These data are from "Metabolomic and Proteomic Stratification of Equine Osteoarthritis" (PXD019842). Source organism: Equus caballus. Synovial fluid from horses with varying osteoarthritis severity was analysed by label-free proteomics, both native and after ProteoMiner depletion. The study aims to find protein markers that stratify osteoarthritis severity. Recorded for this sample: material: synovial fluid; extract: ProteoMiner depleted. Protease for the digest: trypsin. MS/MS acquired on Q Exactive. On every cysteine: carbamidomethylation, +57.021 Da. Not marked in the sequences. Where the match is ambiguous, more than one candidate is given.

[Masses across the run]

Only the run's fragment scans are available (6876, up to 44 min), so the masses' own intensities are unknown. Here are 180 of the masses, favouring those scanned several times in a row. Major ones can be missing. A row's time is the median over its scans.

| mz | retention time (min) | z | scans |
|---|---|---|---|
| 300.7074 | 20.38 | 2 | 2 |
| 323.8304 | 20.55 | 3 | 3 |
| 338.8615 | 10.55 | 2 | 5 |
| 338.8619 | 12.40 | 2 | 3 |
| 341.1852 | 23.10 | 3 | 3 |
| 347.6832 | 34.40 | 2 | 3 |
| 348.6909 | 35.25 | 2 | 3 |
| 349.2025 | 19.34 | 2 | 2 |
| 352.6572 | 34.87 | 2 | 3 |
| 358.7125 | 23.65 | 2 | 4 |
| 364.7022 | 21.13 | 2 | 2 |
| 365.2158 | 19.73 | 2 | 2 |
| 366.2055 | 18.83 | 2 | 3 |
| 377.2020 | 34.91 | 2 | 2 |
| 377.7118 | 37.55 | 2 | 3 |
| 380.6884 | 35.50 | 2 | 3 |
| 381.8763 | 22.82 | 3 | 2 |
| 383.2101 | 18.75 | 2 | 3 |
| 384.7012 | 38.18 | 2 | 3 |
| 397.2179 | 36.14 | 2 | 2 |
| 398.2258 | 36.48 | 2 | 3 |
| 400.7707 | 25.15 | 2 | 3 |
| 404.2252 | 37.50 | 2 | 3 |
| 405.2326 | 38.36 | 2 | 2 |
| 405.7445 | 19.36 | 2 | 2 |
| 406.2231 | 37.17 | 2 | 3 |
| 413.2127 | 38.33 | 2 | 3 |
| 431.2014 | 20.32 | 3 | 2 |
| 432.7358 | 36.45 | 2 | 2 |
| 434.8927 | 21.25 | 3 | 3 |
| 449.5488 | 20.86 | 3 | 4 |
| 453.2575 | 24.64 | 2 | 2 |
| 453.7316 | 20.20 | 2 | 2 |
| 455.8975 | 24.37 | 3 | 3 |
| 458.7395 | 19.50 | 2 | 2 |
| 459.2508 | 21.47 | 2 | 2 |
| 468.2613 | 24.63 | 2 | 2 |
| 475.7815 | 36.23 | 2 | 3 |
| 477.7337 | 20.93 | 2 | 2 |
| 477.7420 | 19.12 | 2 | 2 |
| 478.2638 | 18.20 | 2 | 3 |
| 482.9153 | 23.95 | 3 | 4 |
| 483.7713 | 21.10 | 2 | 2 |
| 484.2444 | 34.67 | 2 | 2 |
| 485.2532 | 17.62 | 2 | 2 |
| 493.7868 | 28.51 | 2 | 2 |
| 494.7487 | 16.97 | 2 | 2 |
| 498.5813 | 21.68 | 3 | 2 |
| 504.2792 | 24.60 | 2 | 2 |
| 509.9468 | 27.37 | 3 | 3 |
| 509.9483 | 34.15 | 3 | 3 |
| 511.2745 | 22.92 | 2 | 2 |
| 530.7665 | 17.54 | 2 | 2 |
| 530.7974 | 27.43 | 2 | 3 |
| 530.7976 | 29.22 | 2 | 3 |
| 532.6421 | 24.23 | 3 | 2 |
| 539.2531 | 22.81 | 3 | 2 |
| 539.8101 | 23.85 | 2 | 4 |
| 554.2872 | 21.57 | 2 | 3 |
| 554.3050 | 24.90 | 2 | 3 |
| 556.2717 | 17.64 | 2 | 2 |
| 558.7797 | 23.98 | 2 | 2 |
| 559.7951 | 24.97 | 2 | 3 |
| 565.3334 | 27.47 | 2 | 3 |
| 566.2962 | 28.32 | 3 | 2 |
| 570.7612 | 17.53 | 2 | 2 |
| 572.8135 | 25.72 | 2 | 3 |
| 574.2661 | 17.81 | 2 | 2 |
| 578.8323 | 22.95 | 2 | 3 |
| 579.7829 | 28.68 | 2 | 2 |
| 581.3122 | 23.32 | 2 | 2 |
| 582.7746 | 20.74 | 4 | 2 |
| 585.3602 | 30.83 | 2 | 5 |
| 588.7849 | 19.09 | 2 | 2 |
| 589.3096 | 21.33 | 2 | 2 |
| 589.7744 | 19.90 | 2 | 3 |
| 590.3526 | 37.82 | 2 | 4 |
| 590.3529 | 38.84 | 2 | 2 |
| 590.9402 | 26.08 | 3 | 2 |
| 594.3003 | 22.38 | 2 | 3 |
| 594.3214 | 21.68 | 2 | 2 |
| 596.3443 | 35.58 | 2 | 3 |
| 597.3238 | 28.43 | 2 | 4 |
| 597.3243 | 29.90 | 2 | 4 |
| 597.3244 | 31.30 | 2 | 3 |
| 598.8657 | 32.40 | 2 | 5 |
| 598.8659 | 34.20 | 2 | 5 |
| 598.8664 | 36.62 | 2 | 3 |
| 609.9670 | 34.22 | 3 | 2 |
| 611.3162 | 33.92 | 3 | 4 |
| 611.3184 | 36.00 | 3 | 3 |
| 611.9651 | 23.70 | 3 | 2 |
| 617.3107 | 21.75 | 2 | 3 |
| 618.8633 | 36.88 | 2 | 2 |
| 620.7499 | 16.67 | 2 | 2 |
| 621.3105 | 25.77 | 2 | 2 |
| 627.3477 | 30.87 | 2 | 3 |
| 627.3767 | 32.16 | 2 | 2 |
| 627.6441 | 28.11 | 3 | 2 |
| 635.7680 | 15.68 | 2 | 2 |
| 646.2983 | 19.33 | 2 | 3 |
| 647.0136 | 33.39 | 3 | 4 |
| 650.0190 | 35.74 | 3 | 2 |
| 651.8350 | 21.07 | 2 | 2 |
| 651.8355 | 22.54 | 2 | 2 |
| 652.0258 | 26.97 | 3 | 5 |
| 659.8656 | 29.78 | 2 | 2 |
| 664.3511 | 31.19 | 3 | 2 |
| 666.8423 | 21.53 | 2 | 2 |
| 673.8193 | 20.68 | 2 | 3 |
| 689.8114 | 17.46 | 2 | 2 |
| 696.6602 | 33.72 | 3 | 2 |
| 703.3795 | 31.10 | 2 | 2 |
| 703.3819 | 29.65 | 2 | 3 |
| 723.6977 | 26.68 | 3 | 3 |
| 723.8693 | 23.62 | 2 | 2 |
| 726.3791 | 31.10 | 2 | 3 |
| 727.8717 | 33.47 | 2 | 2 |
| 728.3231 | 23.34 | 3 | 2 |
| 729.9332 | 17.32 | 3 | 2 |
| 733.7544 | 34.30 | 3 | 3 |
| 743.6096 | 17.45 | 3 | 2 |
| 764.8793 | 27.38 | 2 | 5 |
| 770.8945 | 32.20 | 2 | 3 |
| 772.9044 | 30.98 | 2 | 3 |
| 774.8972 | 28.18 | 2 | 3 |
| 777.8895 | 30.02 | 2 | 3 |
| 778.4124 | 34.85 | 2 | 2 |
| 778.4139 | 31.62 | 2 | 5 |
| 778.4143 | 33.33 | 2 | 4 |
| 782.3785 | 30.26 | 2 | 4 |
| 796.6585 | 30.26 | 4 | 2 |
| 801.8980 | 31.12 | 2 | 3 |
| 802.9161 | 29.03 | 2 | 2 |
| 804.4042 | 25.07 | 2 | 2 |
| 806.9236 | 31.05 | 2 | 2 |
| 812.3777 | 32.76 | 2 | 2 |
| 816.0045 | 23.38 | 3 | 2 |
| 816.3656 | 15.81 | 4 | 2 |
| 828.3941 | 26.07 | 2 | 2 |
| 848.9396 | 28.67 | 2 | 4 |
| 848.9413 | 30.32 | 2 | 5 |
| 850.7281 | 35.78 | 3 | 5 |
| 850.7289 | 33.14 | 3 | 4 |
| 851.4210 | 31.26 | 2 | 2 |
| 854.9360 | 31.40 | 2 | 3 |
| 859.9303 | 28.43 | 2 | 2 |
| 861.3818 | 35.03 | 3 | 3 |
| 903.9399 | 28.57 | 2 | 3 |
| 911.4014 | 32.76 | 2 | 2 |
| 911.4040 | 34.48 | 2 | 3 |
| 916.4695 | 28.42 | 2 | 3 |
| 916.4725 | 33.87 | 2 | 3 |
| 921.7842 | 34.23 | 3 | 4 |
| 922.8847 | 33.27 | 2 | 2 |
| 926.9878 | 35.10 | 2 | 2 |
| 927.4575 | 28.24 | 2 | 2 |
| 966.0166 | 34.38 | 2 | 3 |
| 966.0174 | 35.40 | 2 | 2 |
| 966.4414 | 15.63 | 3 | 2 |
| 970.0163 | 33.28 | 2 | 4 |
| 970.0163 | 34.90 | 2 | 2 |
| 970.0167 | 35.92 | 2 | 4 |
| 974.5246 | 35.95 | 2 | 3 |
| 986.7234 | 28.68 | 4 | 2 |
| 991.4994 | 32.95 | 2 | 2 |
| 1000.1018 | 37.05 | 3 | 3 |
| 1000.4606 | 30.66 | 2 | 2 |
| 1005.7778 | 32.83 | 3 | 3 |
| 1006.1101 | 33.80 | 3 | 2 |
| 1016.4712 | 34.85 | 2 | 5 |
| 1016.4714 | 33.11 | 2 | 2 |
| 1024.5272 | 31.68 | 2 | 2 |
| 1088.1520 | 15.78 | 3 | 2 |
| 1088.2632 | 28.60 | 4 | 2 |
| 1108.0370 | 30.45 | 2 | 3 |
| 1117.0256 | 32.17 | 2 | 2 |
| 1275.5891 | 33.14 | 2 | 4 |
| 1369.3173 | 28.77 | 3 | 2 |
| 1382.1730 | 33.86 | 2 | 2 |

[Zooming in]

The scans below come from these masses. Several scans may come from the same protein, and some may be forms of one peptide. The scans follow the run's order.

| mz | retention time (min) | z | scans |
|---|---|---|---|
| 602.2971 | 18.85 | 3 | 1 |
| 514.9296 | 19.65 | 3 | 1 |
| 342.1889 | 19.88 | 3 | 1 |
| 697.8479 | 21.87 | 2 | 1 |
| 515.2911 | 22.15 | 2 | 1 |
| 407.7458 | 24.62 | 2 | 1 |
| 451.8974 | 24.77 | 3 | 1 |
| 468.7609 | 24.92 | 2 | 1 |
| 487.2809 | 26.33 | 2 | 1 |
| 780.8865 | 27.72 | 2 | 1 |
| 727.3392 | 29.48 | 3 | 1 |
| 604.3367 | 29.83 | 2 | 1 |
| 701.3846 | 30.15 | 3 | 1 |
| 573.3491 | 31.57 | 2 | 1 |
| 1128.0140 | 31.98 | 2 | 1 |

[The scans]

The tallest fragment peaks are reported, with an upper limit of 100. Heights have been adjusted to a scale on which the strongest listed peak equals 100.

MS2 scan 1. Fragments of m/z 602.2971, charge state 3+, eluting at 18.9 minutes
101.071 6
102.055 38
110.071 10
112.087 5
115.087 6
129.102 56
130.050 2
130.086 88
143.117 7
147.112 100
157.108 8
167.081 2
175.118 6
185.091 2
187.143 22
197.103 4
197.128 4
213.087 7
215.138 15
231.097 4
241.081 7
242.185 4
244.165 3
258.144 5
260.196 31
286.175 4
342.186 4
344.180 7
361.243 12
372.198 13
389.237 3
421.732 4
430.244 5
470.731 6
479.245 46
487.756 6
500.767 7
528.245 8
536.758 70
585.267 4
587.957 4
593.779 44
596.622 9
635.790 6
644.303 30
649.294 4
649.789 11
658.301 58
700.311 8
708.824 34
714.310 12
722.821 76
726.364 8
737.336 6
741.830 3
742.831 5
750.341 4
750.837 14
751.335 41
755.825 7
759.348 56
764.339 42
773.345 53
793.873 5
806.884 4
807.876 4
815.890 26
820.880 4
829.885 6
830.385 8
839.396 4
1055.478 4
Ions assigned:
  147.112 y1 +K
  260.196 y2 +I
  361.243 y3 +T
  342.186 b3 +RGQ
  372.198 b7^2
  421.732 b8^2 +V
  479.245 b9^2 +D
  536.758 b10^2 +D
  593.779 b11^2 +N
  658.301 b12^2 +E
  722.821 b13^2 +E
  773.345 b14^2 +T
  829.885 b15^2 +I
  129.102 y1-H2O
  130.086 y1-NH3
  242.185 y2-H2O
  830.385 y7-H2O
  815.890 y15-H2O^2
  197.103 b2-NH3
  726.364 b7-NH3
  470.731 b9-NH3^2
  1055.478 b10-NH3
  528.245 b10-NH3^2
  585.267 b11-NH3^2
  649.294 b12-H2O^2
  649.789 b12-NH3^2
  714.310 b13-NH3^2
  764.339 b14-H2O^2
  820.880 b15-H2O^2
  596.622 prec-NH3^3
  187.143 int(TI-CO)
  197.128 int(TI-H2O)
  213.087 int(ET-H2O)
  215.138 int(TI)
  231.097 int(ET)
  344.180 int(ETI)
  101.071 Q immonium
  102.055 E immonium
  112.087 R-NH3 immonium
Likeliest peptide: RGQTSGRVDDNEETIK
Confidence: 0.99
Protein: Adenylate kinase isoenzyme 1 (AK1, A0A3Q2IFY3)

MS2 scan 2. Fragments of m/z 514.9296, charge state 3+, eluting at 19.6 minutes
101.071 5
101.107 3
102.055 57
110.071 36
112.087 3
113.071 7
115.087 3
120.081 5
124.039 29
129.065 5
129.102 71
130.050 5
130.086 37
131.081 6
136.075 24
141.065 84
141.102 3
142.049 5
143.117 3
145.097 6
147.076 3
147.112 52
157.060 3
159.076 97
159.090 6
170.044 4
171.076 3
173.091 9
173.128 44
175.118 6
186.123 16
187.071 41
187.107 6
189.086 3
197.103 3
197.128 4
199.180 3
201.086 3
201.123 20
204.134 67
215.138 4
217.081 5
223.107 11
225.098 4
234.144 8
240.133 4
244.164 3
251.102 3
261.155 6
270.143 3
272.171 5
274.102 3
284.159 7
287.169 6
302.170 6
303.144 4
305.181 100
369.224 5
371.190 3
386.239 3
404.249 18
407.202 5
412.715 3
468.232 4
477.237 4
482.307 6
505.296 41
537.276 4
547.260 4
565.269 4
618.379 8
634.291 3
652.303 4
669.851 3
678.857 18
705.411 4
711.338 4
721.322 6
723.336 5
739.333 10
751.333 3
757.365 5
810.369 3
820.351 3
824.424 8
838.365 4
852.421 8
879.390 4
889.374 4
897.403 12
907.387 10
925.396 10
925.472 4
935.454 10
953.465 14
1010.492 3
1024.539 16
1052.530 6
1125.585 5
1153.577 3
Ions assigned:
  147.112 y1 +K
  204.134 y2 +G
  305.181 y3 +T
  404.249 y4 +V
  505.296 y5 +T
  618.379 y6 +I
  705.411 y7 +S
  678.857 y13^2
  187.071 b2 +GE
  274.102 b3 +S
  751.333 b7
  838.365 b8 +S
  925.396 b9 +S
  129.102 y1-H2O
  130.086 y1-NH3
  186.123 y2-H2O
  187.107 y2-NH3
  287.169 y3-H2O
  386.239 y4-H2O
  669.851 y13-H2O^2
  820.351 b8-H2O
  907.387 b9-H2O
  159.076 a2
  723.336 a7
  810.369 a8
  897.403 a9
  171.076 int(TS-H2O)
  173.128 int(SI-CO)
  189.086 int(TS)
  197.128 int(IT-H2O)
  201.123 int(SI)
  215.138 int(IT)
  217.081 int(ES)
  223.107 int(SY-CO)
  251.102 int(SY)
  284.159 int(SIT-H2O)
  302.170 int(SIT)
  407.202 int(SYR)
  101.107 K immonium
  102.055 E immonium
  112.087 R-NH3 immonium
  136.075 Y immonium
Likeliest peptide: GESYRGTSSITVTGK
Confidence: 0.99
Protein: Plasminogen (PLG, A0A9L0SQ87)

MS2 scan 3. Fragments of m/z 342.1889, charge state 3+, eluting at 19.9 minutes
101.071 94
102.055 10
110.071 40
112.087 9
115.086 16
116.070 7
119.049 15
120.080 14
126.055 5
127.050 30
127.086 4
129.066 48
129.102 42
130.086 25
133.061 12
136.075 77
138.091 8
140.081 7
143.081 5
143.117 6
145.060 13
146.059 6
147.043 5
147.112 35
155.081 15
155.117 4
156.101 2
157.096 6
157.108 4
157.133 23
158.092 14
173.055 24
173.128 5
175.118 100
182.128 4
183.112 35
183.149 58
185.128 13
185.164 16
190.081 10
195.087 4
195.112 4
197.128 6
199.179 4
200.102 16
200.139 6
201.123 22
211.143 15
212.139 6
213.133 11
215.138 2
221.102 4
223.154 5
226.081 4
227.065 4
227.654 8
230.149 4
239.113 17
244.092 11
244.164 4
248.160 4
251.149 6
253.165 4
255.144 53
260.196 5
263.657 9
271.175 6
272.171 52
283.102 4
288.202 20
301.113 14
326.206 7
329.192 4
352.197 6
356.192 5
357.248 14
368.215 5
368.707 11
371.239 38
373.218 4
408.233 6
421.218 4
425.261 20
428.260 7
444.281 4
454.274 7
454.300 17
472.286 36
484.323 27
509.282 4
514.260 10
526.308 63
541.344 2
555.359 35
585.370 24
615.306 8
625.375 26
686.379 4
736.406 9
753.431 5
Ions assigned:
  175.118 y1 +R
  288.202 y2 +I
  425.261 y3 +H
  213.133 y3^2
  526.308 y4 +T
  263.657 y4^2
  625.375 y5 +V
  753.431 y6 +Q
  157.096 b2 +VG
  157.108 y1-H2O
  158.092 y1-NH3
  271.175 y2-NH3
  408.233 y3-NH3
  509.282 y4-NH3
  255.144 y4-NH3^2
  736.406 y6-NH3
  368.215 y6-H2O^2
  368.707 y6-NH3^2
  129.102 a2
  301.113 int(GDQ)
  352.197 int(THI)
  101.071 Q immonium
  110.071 H immonium
  112.087 R-NH3 immonium
Likeliest peptide: VGDQVTHIR
Confidence: 0.99
Protein: Tyrosine-protein phosphatase non-receptor type (PTPN6, F6U9W6)

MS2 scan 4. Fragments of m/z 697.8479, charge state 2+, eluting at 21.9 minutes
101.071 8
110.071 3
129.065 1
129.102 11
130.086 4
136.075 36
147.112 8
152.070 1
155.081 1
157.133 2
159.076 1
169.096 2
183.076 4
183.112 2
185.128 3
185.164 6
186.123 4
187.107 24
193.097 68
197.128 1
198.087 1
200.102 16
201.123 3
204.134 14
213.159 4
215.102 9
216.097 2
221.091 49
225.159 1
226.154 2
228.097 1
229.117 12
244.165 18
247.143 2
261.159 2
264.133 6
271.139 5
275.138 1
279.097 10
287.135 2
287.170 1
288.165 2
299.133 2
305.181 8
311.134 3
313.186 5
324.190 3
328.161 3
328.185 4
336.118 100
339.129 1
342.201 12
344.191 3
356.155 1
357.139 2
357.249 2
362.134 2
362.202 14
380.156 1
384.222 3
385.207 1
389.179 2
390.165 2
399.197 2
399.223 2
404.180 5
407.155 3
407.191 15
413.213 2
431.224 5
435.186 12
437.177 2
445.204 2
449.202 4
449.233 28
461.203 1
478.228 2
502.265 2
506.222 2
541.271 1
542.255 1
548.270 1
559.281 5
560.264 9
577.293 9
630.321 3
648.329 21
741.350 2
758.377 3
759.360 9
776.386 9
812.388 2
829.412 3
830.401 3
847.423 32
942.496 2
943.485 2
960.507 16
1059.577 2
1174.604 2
Ions assigned:
  147.112 y1 +K
  204.134 y2 +G
  305.181 y3 +T
  362.202 y4 +G
  449.233 y5 +S
  577.293 y6 +Q
  648.329 y7 +A
  776.386 y8 +Q
  847.423 y9 +A
  960.507 y10 +I
  1059.577 y11 +V
  1174.604 y12 +D
  221.091 b2 +GY
  336.118 b3 +D
  435.186 b4 +V
  548.270 b5 +I
  129.102 y1-H2O
  130.086 y1-NH3
  186.123 y2-H2O
  187.107 y2-NH3
  287.170 y3-H2O
  344.191 y4-H2O
  431.224 y5-H2O
  559.281 y6-H2O
  560.264 y6-NH3
  630.321 y7-H2O
  758.377 y8-H2O
  759.360 y8-NH3
  829.412 y9-H2O
  830.401 y9-NH3
  942.496 y10-H2O
  943.485 y10-NH3
  193.097 a2
  407.191 a4
  157.133 int(IA-CO)
  159.076 int(GT)
  185.128 int(IA)
  185.164 int(VI-CO)
  198.087 int(QS-H2O)
  200.102 int(AQ)
  213.159 int(VI)
  215.102 int(DV)
  216.097 int(QS)
  271.139 int(AQA)
  279.097 int(YD)
  287.135 int(AQS)
  313.186 int(IAQ)
  328.161 int(QAQ)
  328.185 int(DVI)
  384.222 int(IAQA)
  399.197 int(AQAQ)
  399.223 int(DVIA)
  101.071 Q immonium
  136.075 Y immonium
Likeliest peptide: GYDVIAQAQSGTGK
Confidence: 0.99
Protein: RNA helicase (EIF4A1, F6XTN1)

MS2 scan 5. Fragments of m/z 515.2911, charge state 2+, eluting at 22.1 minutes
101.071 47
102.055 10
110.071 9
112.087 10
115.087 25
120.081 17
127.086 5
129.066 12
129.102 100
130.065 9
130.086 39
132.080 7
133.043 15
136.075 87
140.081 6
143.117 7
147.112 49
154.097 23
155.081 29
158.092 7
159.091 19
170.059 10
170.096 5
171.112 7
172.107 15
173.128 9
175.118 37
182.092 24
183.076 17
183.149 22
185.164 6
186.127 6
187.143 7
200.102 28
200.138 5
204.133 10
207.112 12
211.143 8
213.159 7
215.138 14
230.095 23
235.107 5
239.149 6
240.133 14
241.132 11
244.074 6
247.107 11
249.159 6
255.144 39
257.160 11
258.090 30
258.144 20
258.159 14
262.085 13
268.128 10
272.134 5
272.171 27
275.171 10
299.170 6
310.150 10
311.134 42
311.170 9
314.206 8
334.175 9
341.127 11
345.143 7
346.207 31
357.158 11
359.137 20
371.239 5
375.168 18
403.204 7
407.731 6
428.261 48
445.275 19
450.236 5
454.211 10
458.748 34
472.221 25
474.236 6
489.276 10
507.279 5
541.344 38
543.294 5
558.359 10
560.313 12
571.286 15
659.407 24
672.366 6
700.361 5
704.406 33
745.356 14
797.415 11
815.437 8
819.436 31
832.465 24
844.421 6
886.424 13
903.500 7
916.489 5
Ions assigned:
  147.112 y1 +K
  275.171 y2 +Q
  346.207 y3 +A
  445.275 y4 +V
  558.359 y5 +L
  659.407 y6 +T
  819.436 y7 +C
  916.489 y8 +P
  458.748 y8^2
  211.143 b2 +LP
  472.221 b4 +CT
  129.102 y1-H2O
  130.086 y1-NH3
  257.160 y2-H2O
  258.144 y2-NH3
  450.236 y8-NH3^2
  454.211 b4-H2O
  183.149 a2
  299.170 int(VAQ)
  314.206 int(TLV)
  341.127 int(PCT-H2O)
  357.158 int(CTL-H2O)
  359.137 int(PCT)
  375.168 int(CTL)
  474.236 int(CTLV)
  571.286 int(PCTLV)
  101.071 Q immonium
  133.043 C(cam) immonium
Likeliest peptide: LPCTLVAQK
Confidence: 0.99
Protein: Inosine triphosphate pyrophosphatase (ITPA, A0A9L0TM09)

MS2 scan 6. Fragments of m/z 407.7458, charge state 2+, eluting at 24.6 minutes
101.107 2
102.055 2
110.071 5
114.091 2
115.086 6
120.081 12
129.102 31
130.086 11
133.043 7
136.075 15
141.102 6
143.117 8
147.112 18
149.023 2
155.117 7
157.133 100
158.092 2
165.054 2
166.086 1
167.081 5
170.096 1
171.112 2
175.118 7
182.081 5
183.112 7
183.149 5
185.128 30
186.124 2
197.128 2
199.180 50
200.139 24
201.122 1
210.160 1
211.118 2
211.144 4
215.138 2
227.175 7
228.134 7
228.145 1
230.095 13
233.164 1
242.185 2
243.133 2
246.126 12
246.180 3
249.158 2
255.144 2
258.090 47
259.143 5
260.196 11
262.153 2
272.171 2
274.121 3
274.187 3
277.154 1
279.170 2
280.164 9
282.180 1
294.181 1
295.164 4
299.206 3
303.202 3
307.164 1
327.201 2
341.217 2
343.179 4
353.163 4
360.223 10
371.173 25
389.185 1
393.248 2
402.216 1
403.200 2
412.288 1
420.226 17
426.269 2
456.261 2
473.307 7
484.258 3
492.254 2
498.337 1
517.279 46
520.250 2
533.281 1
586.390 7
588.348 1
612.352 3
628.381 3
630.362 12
Ions assigned:
  147.112 y1 +K
  260.196 y2 +I
  420.226 y3 +C
  517.279 y4 +P
  259.143 y4^2
  630.362 y5 +I
  185.128 b2 +AI
  129.102 y1-H2O
  130.086 y1-NH3
  242.185 y2-H2O
  402.216 y3-H2O
  403.200 y3-NH3
  157.133 a2
  371.173 int(IPC)
  484.258 int(IIPC)
  101.107 K immonium
  133.043 C(cam) immonium
Likeliest peptide: AIIPCIK
Confidence: 0.40
Alternatives: AILPCIK (0.40)
Leucine and isoleucine cannot be told apart here.
Protein: RNA helicase (EIF4A1, F6XTN1), if the peptide is right

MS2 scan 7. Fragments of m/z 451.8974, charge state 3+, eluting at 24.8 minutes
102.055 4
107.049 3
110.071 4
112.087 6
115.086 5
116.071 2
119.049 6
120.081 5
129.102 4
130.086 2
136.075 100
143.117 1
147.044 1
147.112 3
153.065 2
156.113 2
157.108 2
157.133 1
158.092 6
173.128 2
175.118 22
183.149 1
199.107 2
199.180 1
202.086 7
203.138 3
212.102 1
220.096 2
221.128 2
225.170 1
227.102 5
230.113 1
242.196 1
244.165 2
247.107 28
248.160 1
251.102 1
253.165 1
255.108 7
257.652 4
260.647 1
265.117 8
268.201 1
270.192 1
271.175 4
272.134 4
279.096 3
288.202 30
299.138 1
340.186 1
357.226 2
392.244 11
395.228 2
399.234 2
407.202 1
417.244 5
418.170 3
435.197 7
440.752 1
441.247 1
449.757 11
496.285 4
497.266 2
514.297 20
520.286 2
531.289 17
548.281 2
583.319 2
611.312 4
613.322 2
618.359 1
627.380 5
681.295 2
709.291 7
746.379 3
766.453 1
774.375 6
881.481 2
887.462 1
Ions assigned:
  175.118 y1 +R
  288.202 y2 +L
  417.244 y3 +E
  514.297 y4 +P
  257.652 y4^2
  627.380 y5 +L
  392.244 y6^2 +R
  449.757 y7^2 +D
  531.289 y8^2 +Y
  157.108 y1-H2O
  158.092 y1-NH3
  270.192 y2-H2O
  271.175 y2-NH3
  399.234 y3-H2O
  496.285 y4-H2O
  497.266 y4-NH3
  766.453 y6-NH3
  881.481 y7-NH3
  440.752 y7-H2O^2
  441.247 y7-NH3^2
  709.291 b5-H2O
  102.055 a1
  265.117 a2
  199.107 int(PE-CO)
  227.102 int(PE)
  251.102 int(YD-CO)
  272.134 int(DR)
  279.096 int(YD)
  340.186 int(LPE)
  435.197 int(YDR)
  548.281 int(YDRL)
  112.087 R-NH3 immonium
  136.075 Y immonium
Likeliest peptide: EYYDRLPELR
Confidence: 0.80
Alternatives: EYYDRIPELR (0.15)
Leucine and isoleucine cannot be told apart here.
Protein: Alpha-1,4 glucan phosphorylase (PYGB, F6ZD04)

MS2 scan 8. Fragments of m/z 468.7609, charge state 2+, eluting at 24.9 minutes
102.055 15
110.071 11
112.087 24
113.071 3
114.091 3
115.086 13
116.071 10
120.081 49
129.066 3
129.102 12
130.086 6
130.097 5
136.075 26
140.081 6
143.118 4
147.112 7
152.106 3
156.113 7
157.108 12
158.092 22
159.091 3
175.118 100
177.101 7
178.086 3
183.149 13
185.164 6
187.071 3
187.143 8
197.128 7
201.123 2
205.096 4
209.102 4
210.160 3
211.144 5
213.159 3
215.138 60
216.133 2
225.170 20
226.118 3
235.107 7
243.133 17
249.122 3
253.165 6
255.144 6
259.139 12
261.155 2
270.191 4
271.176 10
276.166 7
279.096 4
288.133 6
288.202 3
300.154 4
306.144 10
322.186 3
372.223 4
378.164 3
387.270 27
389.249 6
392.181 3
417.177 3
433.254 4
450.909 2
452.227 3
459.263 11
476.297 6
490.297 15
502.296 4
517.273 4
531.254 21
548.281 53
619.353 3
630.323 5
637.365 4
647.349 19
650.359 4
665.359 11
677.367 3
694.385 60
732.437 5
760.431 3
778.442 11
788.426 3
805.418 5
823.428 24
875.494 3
Ions assigned:
  175.118 y1 +R
  276.166 y2 +T
  389.249 y3 +L
  490.297 y4 +T
  637.365 y5 +F
  694.385 y6 +G
  823.428 y7 +E
  243.133 b2 +LE
  300.154 b3 +G
  157.108 y1-H2O
  158.092 y1-NH3
  259.139 y2-NH3
  372.223 y3-NH3
  619.353 y5-H2O
  805.418 y7-H2O
  215.138 a2
  177.101 int(GF-CO)
  187.071 int(EG)
  205.096 int(GF)
  249.122 int(FT)
  288.133 int(GFT-H2O)
  306.144 int(GFT)
  102.055 E immonium
  112.087 R-NH3 immonium
  120.081 F immonium
Likeliest peptide: LEGFTLTR
Confidence: 0.99
Protein: Xanthine dehydrogenase/oxidase (LOC100054601, A0A3Q2H3V8)
Looks chimeric with: RLYDVIR/2 at m/z 467.78, with b2 270.191, y2 288.202, y3 387.270, b3 433.254, y4 502.296, b4 548.281, b5 647.349, y5 665.359, b6 760.431, y6 778.442

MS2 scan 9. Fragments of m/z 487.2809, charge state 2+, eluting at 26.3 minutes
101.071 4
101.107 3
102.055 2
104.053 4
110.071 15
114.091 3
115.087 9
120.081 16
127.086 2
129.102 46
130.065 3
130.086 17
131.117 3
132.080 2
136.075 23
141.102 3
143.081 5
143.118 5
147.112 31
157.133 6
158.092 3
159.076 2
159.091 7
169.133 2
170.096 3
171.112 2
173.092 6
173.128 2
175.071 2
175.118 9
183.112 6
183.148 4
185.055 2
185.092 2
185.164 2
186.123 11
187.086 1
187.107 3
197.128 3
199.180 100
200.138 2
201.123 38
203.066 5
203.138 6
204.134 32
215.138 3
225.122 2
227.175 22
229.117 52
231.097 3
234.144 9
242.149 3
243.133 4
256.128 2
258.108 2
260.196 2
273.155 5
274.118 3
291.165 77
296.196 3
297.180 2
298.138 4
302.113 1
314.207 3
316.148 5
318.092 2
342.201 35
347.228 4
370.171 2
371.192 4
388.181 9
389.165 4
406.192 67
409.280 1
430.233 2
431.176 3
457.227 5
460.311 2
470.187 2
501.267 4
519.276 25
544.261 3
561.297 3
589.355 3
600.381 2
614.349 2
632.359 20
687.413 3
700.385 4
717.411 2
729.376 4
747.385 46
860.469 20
Ions assigned:
  147.112 y1 +K
  204.134 y2 +G
  291.165 y3 +S
  406.192 y4 +D
  519.276 y5 +I
  632.359 y6 +L
  747.385 y7 +D
  860.469 y8 +L
  227.175 b2 +IL
  342.201 b3 +D
  129.102 y1-H2O
  130.086 y1-NH3
  186.123 y2-H2O
  187.107 y2-NH3
  273.155 y3-H2O
  388.181 y4-H2O
  389.165 y4-NH3
  501.267 y5-H2O
  614.349 y6-H2O
  729.376 y7-H2O
  199.180 a2
  314.207 a3
  175.071 int(DS-CO)
  185.055 int(DS-H2O)
  201.123 int(LD-CO)
  203.066 int(DS)
  229.117 int(LD)
  298.138 int(IDS-H2O)
  316.148 int(IDS)
  457.227 int(DLID)
  101.107 K immonium
Likeliest peptide: ILDLIDSGK
Confidence: 0.99
Protein: Retinaldehyde dehydrogenase 3 (ALDH1A3, A0A9L0SS01)

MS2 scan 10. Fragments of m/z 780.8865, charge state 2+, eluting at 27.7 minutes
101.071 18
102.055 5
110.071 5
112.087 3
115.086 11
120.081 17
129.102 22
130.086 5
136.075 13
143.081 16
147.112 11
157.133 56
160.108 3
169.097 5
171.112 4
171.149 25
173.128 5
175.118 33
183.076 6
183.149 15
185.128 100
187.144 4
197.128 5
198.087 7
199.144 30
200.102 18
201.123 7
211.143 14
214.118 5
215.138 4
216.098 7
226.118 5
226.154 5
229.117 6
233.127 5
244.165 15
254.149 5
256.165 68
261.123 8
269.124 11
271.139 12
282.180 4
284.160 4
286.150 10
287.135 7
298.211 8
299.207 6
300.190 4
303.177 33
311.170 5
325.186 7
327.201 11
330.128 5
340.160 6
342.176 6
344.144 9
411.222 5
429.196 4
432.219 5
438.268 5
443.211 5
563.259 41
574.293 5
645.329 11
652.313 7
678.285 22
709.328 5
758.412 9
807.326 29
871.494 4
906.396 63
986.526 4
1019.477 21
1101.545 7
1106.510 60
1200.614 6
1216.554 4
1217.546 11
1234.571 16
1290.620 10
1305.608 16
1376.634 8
Ions assigned:
  175.118 y1 +R
  303.177 y2 +Q
  432.219 y3 +E
  563.259 y4 +M
  678.285 y5 +D
  807.326 y6 +E
  906.396 y7 +V
  1019.477 y8 +I
  1106.510 y9 +S
  1234.571 y10 +Q
  1305.608 y11 +A
  1376.634 y12 +A
  185.128 b2 +AL
  256.165 b3 +A
  327.201 b4 +A
  286.150 y2-NH3
  1216.554 y10-H2O
  1217.546 y10-NH3
  157.133 a2
  299.207 a4
  115.086 int(AA-CO)
  143.081 int(AA)
  173.128 int(SI-CO)
  198.087 int(QS-H2O)
  200.102 int(AQ)
  201.123 int(SI)
  216.098 int(QS)
  229.117 int(VE)
  269.124 int(AQS-H2O)
  271.139 int(AAQ)
  282.180 int(SIV-H2O)
  287.135 int(AQS)
  300.190 int(SIV)
  344.144 int(VED)
  101.071 Q immonium
  102.055 E immonium
  112.087 R-NH3 immonium
Likeliest peptide: ALAAQSIVEDMEQR
Confidence: 0.99
Protein: UDP-N-acetylglucosamine pyrophosphorylase 1 (UHMK1, A0A5F5PQT5)

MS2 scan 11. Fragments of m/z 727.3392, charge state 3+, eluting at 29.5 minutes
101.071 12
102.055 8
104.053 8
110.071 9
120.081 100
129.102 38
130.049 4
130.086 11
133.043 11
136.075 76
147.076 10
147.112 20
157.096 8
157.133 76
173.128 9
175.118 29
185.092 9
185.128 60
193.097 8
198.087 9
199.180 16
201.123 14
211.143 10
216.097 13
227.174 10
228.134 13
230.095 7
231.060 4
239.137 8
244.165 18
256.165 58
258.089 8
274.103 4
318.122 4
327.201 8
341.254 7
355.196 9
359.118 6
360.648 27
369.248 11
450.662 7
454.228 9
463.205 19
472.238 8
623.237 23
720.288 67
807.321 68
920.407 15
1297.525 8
Ions assigned:
  175.118 y1 +R
  463.205 y4 +GAC
  623.237 y5 +C
  720.288 y6 +P
  360.648 y6^2
  807.321 y7 +S
  920.407 y8 +I
  1297.525 y11 +DDF
  185.128 b2 +AI
  256.165 b3 +A
  369.248 b4 +I
  318.122 y2-NH3
  157.133 a2
  341.254 a4
  157.096 int(SP-CO)
  173.128 int(IS-CO)
  185.092 int(SP)
  201.123 int(IS)
  230.095 int(PC-CO)
  231.060 int(DD)
  258.089 int(PC)
  274.103 int(ASD)
  359.118 int(QDD)
  101.071 Q immonium
  120.081 F immonium
  133.043 C(cam) immonium
Likeliest peptide: AIAIASDLQDDFISPCGACR
Confidence: 0.99
Protein: Cytidine deaminase (A0A9L0TJZ7)

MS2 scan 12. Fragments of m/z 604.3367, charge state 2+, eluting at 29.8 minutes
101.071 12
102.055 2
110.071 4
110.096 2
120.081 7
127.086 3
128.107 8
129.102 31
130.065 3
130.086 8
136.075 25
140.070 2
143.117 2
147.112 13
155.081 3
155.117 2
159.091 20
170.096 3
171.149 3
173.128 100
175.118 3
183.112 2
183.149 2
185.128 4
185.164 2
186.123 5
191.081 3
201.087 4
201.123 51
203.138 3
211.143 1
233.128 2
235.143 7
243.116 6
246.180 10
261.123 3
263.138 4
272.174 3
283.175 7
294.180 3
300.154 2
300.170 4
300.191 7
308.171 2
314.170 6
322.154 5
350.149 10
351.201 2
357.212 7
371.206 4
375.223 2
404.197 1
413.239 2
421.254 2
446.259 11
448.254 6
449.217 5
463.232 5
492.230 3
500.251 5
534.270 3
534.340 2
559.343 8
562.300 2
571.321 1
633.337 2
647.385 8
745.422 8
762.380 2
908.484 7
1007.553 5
Ions assigned:
  147.112 y1 +K
  246.180 y2 +V
  375.223 y3 +E
  446.259 y4 +A
  559.343 y5 +L
  745.422 y6 +W
  908.484 y7 +Y
  1007.553 y8 +V
  201.123 b2 +TV
  300.191 b3 +V
  129.102 y1-H2O
  130.086 y1-NH3
  357.212 y3-H2O
  183.112 b2-H2O
  173.128 a2
  185.128 int(LA)
  201.087 int(AE)
  235.143 int(VY-CO)
  263.138 int(VY)
  272.174 int(WL-CO)
  300.154 int(AEV)
  300.170 int(WL)
  314.170 int(LAE)
  322.154 int(YW-CO)
  350.149 int(YW)
  371.206 int(WLA)
  413.239 int(LAEV)
  449.217 int(VYW)
  463.232 int(YWL)
  500.251 int(WLAE)
  534.270 int(YWLA)
  562.300 int(VYWL)
  102.055 E immonium
  136.075 Y immonium
  159.091 W immonium
Likeliest peptide: TVVYWLAEVK
Confidence: 0.99
Protein: Bis(5'-nucleosyl)-tetraphosphatase [asymmetrical] (NUDT2, F6ZSS7)

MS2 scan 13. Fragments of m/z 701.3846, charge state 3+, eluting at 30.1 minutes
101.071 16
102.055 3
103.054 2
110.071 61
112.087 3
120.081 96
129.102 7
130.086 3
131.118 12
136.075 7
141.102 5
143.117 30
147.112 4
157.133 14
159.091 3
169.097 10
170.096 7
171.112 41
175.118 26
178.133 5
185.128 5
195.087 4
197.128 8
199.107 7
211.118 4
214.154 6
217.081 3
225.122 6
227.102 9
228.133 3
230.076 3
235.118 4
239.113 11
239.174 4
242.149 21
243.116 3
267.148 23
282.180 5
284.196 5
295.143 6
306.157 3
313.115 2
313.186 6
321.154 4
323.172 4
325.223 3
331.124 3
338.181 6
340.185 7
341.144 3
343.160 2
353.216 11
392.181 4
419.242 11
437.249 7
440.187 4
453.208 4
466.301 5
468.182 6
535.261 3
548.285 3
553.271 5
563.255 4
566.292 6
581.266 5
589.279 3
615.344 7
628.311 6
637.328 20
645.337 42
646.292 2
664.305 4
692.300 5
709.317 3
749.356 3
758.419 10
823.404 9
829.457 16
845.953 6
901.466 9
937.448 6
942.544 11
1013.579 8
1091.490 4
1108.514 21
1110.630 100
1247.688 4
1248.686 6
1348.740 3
Ions assigned:
  175.118 y1 +R
  306.157 y2 +M
  419.242 y3 +L
  548.285 y4 +E
  645.337 y5 +P
  323.172 y5^2
  758.419 y6 +I
  829.457 y7 +A
  942.544 y8 +L
  1013.579 y9 +A
  1110.630 y10 +P
  1247.688 y11 +H
  1348.740 y12 +T
  845.953 y15^2 +LND
  171.112 b2 +VA
  284.196 b3 +I
  628.311 y5-NH3
  615.344 y11-H2O^2
  901.466 y16-NH3^2
  143.117 a2
  141.102 int(PA-CO)
  157.133 int(AI-CO)
  169.097 int(PA)
  185.128 int(AI)
  199.107 int(PE-CO)
  211.118 int(TH-CO)
  214.154 int(IQ-CO)
  217.081 int(DT)
  227.102 int(PE)
  228.133 int(LN)
  230.076 int(ND)
  235.118 int(HP)
  239.113 int(TH)
  242.149 int(IQ)
  282.180 int(PAL)
  313.115 int(NDT-H2O)
  313.186 int(AIQ)
  331.124 int(NDT)
  340.185 int(IPE)
  343.160 int(LND)
  353.216 int(PALA)
  466.301 int(PALAI)
  468.182 int(NDTH)
  101.071 Q immonium
  102.055 E immonium
  110.071 H immonium
  112.087 R-NH3 immonium
  1248.686 y11+i
Likeliest peptide: VAIQLNDTHPALAIPELMR
Confidence: 0.99
Protein: Alpha-1,4 glucan phosphorylase (PYGB, F6ZD04)

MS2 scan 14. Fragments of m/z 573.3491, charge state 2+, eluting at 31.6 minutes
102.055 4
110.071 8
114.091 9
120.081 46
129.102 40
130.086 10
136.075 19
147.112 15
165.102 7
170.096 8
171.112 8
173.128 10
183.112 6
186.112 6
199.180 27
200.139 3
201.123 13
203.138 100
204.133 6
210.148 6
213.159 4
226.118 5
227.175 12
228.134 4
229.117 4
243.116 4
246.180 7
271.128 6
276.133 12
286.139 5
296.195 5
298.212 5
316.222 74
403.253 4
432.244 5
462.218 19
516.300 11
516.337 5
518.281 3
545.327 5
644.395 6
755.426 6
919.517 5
Ions assigned:
  147.112 y1 +K
  246.180 y2 +V
  432.244 y4 +DA
  545.327 y5 +L
  644.395 y6 +V
  919.517 y8 +FQ
  227.175 b2 +LI
  129.102 y1-H2O
  130.086 y1-NH3
  755.426 y7-NH3
  199.180 a2
  286.139 int(DAV)
  120.081 F immonium
Likeliest peptide: LIFQVLDAVK
Confidence: 0.98
Protein: calcium/calmodulin-dependent protein kinase (CAMK1, F6YNX6)

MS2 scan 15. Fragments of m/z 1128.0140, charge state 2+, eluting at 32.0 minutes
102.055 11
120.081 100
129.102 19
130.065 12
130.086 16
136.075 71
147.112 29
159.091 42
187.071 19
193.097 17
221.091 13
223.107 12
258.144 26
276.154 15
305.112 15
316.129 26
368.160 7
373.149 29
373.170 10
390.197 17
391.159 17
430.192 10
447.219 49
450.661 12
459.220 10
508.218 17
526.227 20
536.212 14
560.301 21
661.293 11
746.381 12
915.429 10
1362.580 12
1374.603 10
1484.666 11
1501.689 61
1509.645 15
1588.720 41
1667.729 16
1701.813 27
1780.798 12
Ions assigned: no ion series assigned
Likeliest peptide: none found

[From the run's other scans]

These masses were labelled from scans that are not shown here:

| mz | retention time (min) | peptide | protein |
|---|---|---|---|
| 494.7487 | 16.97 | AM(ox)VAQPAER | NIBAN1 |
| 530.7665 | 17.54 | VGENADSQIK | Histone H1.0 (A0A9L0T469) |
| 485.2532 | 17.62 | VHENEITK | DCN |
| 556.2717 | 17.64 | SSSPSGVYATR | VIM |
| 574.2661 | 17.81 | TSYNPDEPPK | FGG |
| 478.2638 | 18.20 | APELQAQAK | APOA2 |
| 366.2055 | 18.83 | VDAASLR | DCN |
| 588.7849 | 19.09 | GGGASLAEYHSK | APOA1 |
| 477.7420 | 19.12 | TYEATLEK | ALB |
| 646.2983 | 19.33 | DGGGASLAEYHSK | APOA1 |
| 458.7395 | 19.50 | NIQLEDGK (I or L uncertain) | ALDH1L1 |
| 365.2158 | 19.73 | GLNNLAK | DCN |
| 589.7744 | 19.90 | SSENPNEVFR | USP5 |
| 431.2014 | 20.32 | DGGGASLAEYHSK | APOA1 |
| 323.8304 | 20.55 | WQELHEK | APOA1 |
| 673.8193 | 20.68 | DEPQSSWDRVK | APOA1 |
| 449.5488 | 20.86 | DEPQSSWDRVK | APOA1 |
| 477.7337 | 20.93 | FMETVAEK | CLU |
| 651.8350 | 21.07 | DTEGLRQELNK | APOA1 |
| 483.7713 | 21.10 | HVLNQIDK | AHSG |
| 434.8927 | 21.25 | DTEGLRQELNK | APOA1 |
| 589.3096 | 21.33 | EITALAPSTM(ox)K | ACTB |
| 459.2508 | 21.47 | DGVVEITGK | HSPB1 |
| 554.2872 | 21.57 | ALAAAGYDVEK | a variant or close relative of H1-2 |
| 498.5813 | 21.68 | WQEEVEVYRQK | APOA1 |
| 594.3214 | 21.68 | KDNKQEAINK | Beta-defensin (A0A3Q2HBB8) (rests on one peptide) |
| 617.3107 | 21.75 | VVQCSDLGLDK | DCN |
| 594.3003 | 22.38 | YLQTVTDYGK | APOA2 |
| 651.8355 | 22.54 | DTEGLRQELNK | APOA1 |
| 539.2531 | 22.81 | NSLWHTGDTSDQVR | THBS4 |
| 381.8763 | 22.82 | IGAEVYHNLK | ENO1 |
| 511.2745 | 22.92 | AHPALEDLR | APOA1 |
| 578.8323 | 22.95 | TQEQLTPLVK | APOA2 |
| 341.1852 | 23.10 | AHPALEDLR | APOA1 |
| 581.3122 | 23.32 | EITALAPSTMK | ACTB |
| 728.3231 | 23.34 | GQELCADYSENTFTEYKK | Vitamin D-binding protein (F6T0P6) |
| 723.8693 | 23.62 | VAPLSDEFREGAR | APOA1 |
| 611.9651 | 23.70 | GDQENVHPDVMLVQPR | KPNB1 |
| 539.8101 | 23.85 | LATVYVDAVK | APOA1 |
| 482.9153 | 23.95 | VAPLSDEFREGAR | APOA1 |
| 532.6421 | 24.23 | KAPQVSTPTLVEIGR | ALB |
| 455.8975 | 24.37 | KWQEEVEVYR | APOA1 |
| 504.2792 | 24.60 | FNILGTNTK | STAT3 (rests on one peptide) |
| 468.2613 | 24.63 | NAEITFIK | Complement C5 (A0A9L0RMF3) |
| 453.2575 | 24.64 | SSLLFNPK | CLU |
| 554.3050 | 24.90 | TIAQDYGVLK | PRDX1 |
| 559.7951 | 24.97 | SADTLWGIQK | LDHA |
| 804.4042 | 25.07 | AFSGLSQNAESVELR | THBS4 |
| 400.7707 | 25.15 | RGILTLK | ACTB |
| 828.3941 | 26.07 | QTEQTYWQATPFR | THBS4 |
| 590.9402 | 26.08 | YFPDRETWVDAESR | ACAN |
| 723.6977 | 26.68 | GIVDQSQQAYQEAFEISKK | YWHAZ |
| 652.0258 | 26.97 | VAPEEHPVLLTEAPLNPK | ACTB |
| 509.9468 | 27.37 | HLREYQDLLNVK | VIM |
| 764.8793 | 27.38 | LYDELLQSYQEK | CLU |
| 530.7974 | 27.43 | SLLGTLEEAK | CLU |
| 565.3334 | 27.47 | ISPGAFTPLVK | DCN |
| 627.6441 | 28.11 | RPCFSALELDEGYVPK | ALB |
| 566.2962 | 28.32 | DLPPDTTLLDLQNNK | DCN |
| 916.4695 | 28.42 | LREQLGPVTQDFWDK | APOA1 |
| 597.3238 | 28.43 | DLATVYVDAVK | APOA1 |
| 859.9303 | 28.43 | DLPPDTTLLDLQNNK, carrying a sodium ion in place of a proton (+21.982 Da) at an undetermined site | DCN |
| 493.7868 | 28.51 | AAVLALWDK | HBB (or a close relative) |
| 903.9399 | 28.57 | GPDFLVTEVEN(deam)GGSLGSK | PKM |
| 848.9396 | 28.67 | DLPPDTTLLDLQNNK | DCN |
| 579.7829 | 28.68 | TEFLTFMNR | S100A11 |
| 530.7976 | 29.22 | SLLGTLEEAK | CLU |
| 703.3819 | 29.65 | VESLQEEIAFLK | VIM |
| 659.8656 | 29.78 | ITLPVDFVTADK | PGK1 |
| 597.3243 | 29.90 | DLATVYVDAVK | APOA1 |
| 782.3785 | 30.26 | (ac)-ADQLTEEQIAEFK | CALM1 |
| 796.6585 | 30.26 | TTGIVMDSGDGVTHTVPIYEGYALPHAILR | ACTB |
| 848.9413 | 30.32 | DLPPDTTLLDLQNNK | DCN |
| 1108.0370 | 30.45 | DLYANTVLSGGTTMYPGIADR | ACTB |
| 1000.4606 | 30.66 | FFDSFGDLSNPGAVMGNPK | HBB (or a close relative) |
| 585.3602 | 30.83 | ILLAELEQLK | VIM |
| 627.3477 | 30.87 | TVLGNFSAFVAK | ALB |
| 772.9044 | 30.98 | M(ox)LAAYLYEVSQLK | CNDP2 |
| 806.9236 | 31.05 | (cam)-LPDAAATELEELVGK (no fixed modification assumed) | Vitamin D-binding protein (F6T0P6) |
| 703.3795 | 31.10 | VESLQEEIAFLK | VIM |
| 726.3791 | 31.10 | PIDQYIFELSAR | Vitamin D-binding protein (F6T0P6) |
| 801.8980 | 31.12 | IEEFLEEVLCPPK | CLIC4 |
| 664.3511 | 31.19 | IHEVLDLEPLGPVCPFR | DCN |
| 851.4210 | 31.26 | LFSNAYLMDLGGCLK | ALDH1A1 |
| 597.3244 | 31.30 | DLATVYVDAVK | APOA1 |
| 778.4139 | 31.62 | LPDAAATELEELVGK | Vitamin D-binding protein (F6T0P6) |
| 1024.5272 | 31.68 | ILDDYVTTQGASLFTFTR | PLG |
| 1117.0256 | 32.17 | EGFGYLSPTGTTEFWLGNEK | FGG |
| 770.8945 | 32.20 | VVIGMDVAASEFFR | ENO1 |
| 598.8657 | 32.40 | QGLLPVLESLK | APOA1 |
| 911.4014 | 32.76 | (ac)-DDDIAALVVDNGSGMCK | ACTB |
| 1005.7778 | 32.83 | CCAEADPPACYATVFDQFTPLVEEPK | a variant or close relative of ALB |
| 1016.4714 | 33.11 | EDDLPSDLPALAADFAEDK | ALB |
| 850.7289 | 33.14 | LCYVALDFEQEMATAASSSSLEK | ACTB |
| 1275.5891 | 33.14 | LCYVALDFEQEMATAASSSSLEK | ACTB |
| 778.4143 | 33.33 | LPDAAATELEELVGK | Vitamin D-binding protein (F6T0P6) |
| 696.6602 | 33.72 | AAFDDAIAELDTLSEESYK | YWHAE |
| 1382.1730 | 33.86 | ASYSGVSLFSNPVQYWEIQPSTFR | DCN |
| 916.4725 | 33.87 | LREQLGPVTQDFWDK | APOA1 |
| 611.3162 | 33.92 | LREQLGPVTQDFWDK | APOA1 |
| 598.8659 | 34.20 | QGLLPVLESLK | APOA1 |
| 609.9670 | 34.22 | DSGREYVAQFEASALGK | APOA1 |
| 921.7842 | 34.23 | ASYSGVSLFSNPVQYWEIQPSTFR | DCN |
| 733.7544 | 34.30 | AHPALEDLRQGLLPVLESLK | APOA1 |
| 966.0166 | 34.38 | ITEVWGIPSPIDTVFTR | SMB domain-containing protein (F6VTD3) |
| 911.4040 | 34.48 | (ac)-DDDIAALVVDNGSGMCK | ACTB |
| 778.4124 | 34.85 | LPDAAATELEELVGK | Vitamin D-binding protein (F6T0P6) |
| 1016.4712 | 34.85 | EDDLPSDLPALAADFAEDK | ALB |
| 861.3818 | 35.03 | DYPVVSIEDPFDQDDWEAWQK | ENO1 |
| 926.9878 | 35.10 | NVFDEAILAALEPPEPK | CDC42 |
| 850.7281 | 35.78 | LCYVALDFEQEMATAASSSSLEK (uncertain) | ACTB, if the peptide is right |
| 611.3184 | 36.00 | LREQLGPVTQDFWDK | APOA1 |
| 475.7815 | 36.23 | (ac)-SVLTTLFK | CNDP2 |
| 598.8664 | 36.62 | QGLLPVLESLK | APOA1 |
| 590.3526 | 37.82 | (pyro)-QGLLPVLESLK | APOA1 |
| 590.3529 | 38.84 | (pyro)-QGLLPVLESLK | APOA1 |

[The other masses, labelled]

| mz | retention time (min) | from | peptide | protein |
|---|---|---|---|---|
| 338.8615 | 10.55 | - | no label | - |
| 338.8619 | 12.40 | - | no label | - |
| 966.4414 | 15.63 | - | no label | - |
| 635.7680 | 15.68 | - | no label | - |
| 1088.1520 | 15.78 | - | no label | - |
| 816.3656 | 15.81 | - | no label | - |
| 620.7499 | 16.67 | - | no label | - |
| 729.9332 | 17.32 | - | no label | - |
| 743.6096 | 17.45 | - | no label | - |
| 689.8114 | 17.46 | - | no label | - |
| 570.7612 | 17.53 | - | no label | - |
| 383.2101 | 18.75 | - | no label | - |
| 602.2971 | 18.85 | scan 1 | RGQTSGRVDDNEETIK | AK1 |
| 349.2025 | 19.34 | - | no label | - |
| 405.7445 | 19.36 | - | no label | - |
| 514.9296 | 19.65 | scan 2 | GESYRGTSSITVTGK | PLG |
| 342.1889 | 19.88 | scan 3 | VGDQVTHIR | PTPN6 |
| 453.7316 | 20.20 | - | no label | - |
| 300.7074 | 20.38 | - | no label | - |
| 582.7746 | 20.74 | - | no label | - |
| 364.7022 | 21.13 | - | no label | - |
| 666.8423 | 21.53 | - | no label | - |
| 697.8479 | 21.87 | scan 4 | GYDVIAQAQSGTGK | EIF4A1 |
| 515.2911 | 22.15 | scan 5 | LPCTLVAQK | ITPA |
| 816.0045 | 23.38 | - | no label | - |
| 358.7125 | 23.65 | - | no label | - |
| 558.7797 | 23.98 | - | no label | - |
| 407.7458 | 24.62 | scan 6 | AIIPCIK (only a guess) | EIF4A1, if the peptide is right |
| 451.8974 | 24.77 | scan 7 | EYYDRLPELR (I or L uncertain) | PYGB |
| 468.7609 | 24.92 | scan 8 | LEGFTLTR | Xanthine dehydrogenase/oxidase (A0A3Q2H3V8) |
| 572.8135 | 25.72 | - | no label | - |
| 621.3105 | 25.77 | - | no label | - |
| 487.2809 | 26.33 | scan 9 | ILDLIDSGK | ALDH1A3 |
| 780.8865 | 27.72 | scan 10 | ALAAQSIVEDMEQR | UHMK1 |
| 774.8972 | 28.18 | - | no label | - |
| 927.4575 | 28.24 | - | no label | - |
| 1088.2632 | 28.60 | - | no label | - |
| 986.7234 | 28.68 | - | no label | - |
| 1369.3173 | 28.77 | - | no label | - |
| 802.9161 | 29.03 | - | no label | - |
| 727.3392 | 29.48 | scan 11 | AIAIASDLQDDFISPCGACR | Cytidine deaminase (A0A9L0TJZ7) |
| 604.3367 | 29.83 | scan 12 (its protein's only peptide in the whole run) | TVVYWLAEVK | NUDT2 (rests on one peptide) |
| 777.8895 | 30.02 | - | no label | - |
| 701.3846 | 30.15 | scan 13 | VAIQLNDTHPALAIPELMR | PYGB |
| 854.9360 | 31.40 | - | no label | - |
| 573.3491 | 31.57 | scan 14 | LIFQVLDAVK | CAMK1 |
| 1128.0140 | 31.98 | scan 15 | no label | - |
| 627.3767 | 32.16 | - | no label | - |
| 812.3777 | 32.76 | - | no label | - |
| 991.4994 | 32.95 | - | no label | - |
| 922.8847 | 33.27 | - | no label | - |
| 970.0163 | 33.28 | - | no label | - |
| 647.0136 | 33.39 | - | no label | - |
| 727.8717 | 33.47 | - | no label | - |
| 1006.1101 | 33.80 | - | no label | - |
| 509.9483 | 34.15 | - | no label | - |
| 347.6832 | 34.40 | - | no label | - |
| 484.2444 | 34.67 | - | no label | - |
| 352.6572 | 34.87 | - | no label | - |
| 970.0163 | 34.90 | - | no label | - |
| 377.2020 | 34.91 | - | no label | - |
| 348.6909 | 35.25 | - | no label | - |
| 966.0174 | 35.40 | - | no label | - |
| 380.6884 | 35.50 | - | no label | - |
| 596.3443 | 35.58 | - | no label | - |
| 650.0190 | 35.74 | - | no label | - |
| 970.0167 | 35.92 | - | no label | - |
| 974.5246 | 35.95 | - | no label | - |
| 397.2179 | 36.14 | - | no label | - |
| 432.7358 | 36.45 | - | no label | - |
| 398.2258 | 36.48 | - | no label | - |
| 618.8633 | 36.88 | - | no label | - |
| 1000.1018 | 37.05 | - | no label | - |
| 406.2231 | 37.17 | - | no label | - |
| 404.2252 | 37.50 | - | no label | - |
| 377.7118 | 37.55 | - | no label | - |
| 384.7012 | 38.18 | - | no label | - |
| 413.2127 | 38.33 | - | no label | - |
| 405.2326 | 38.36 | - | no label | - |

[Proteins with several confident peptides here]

- Scans 7 and 13: 2 peptides of Alpha-1,4 glucan phosphorylase (PYGB, F6ZD04). These scans cover residues 334-352 and 731-740 of its 843 residues.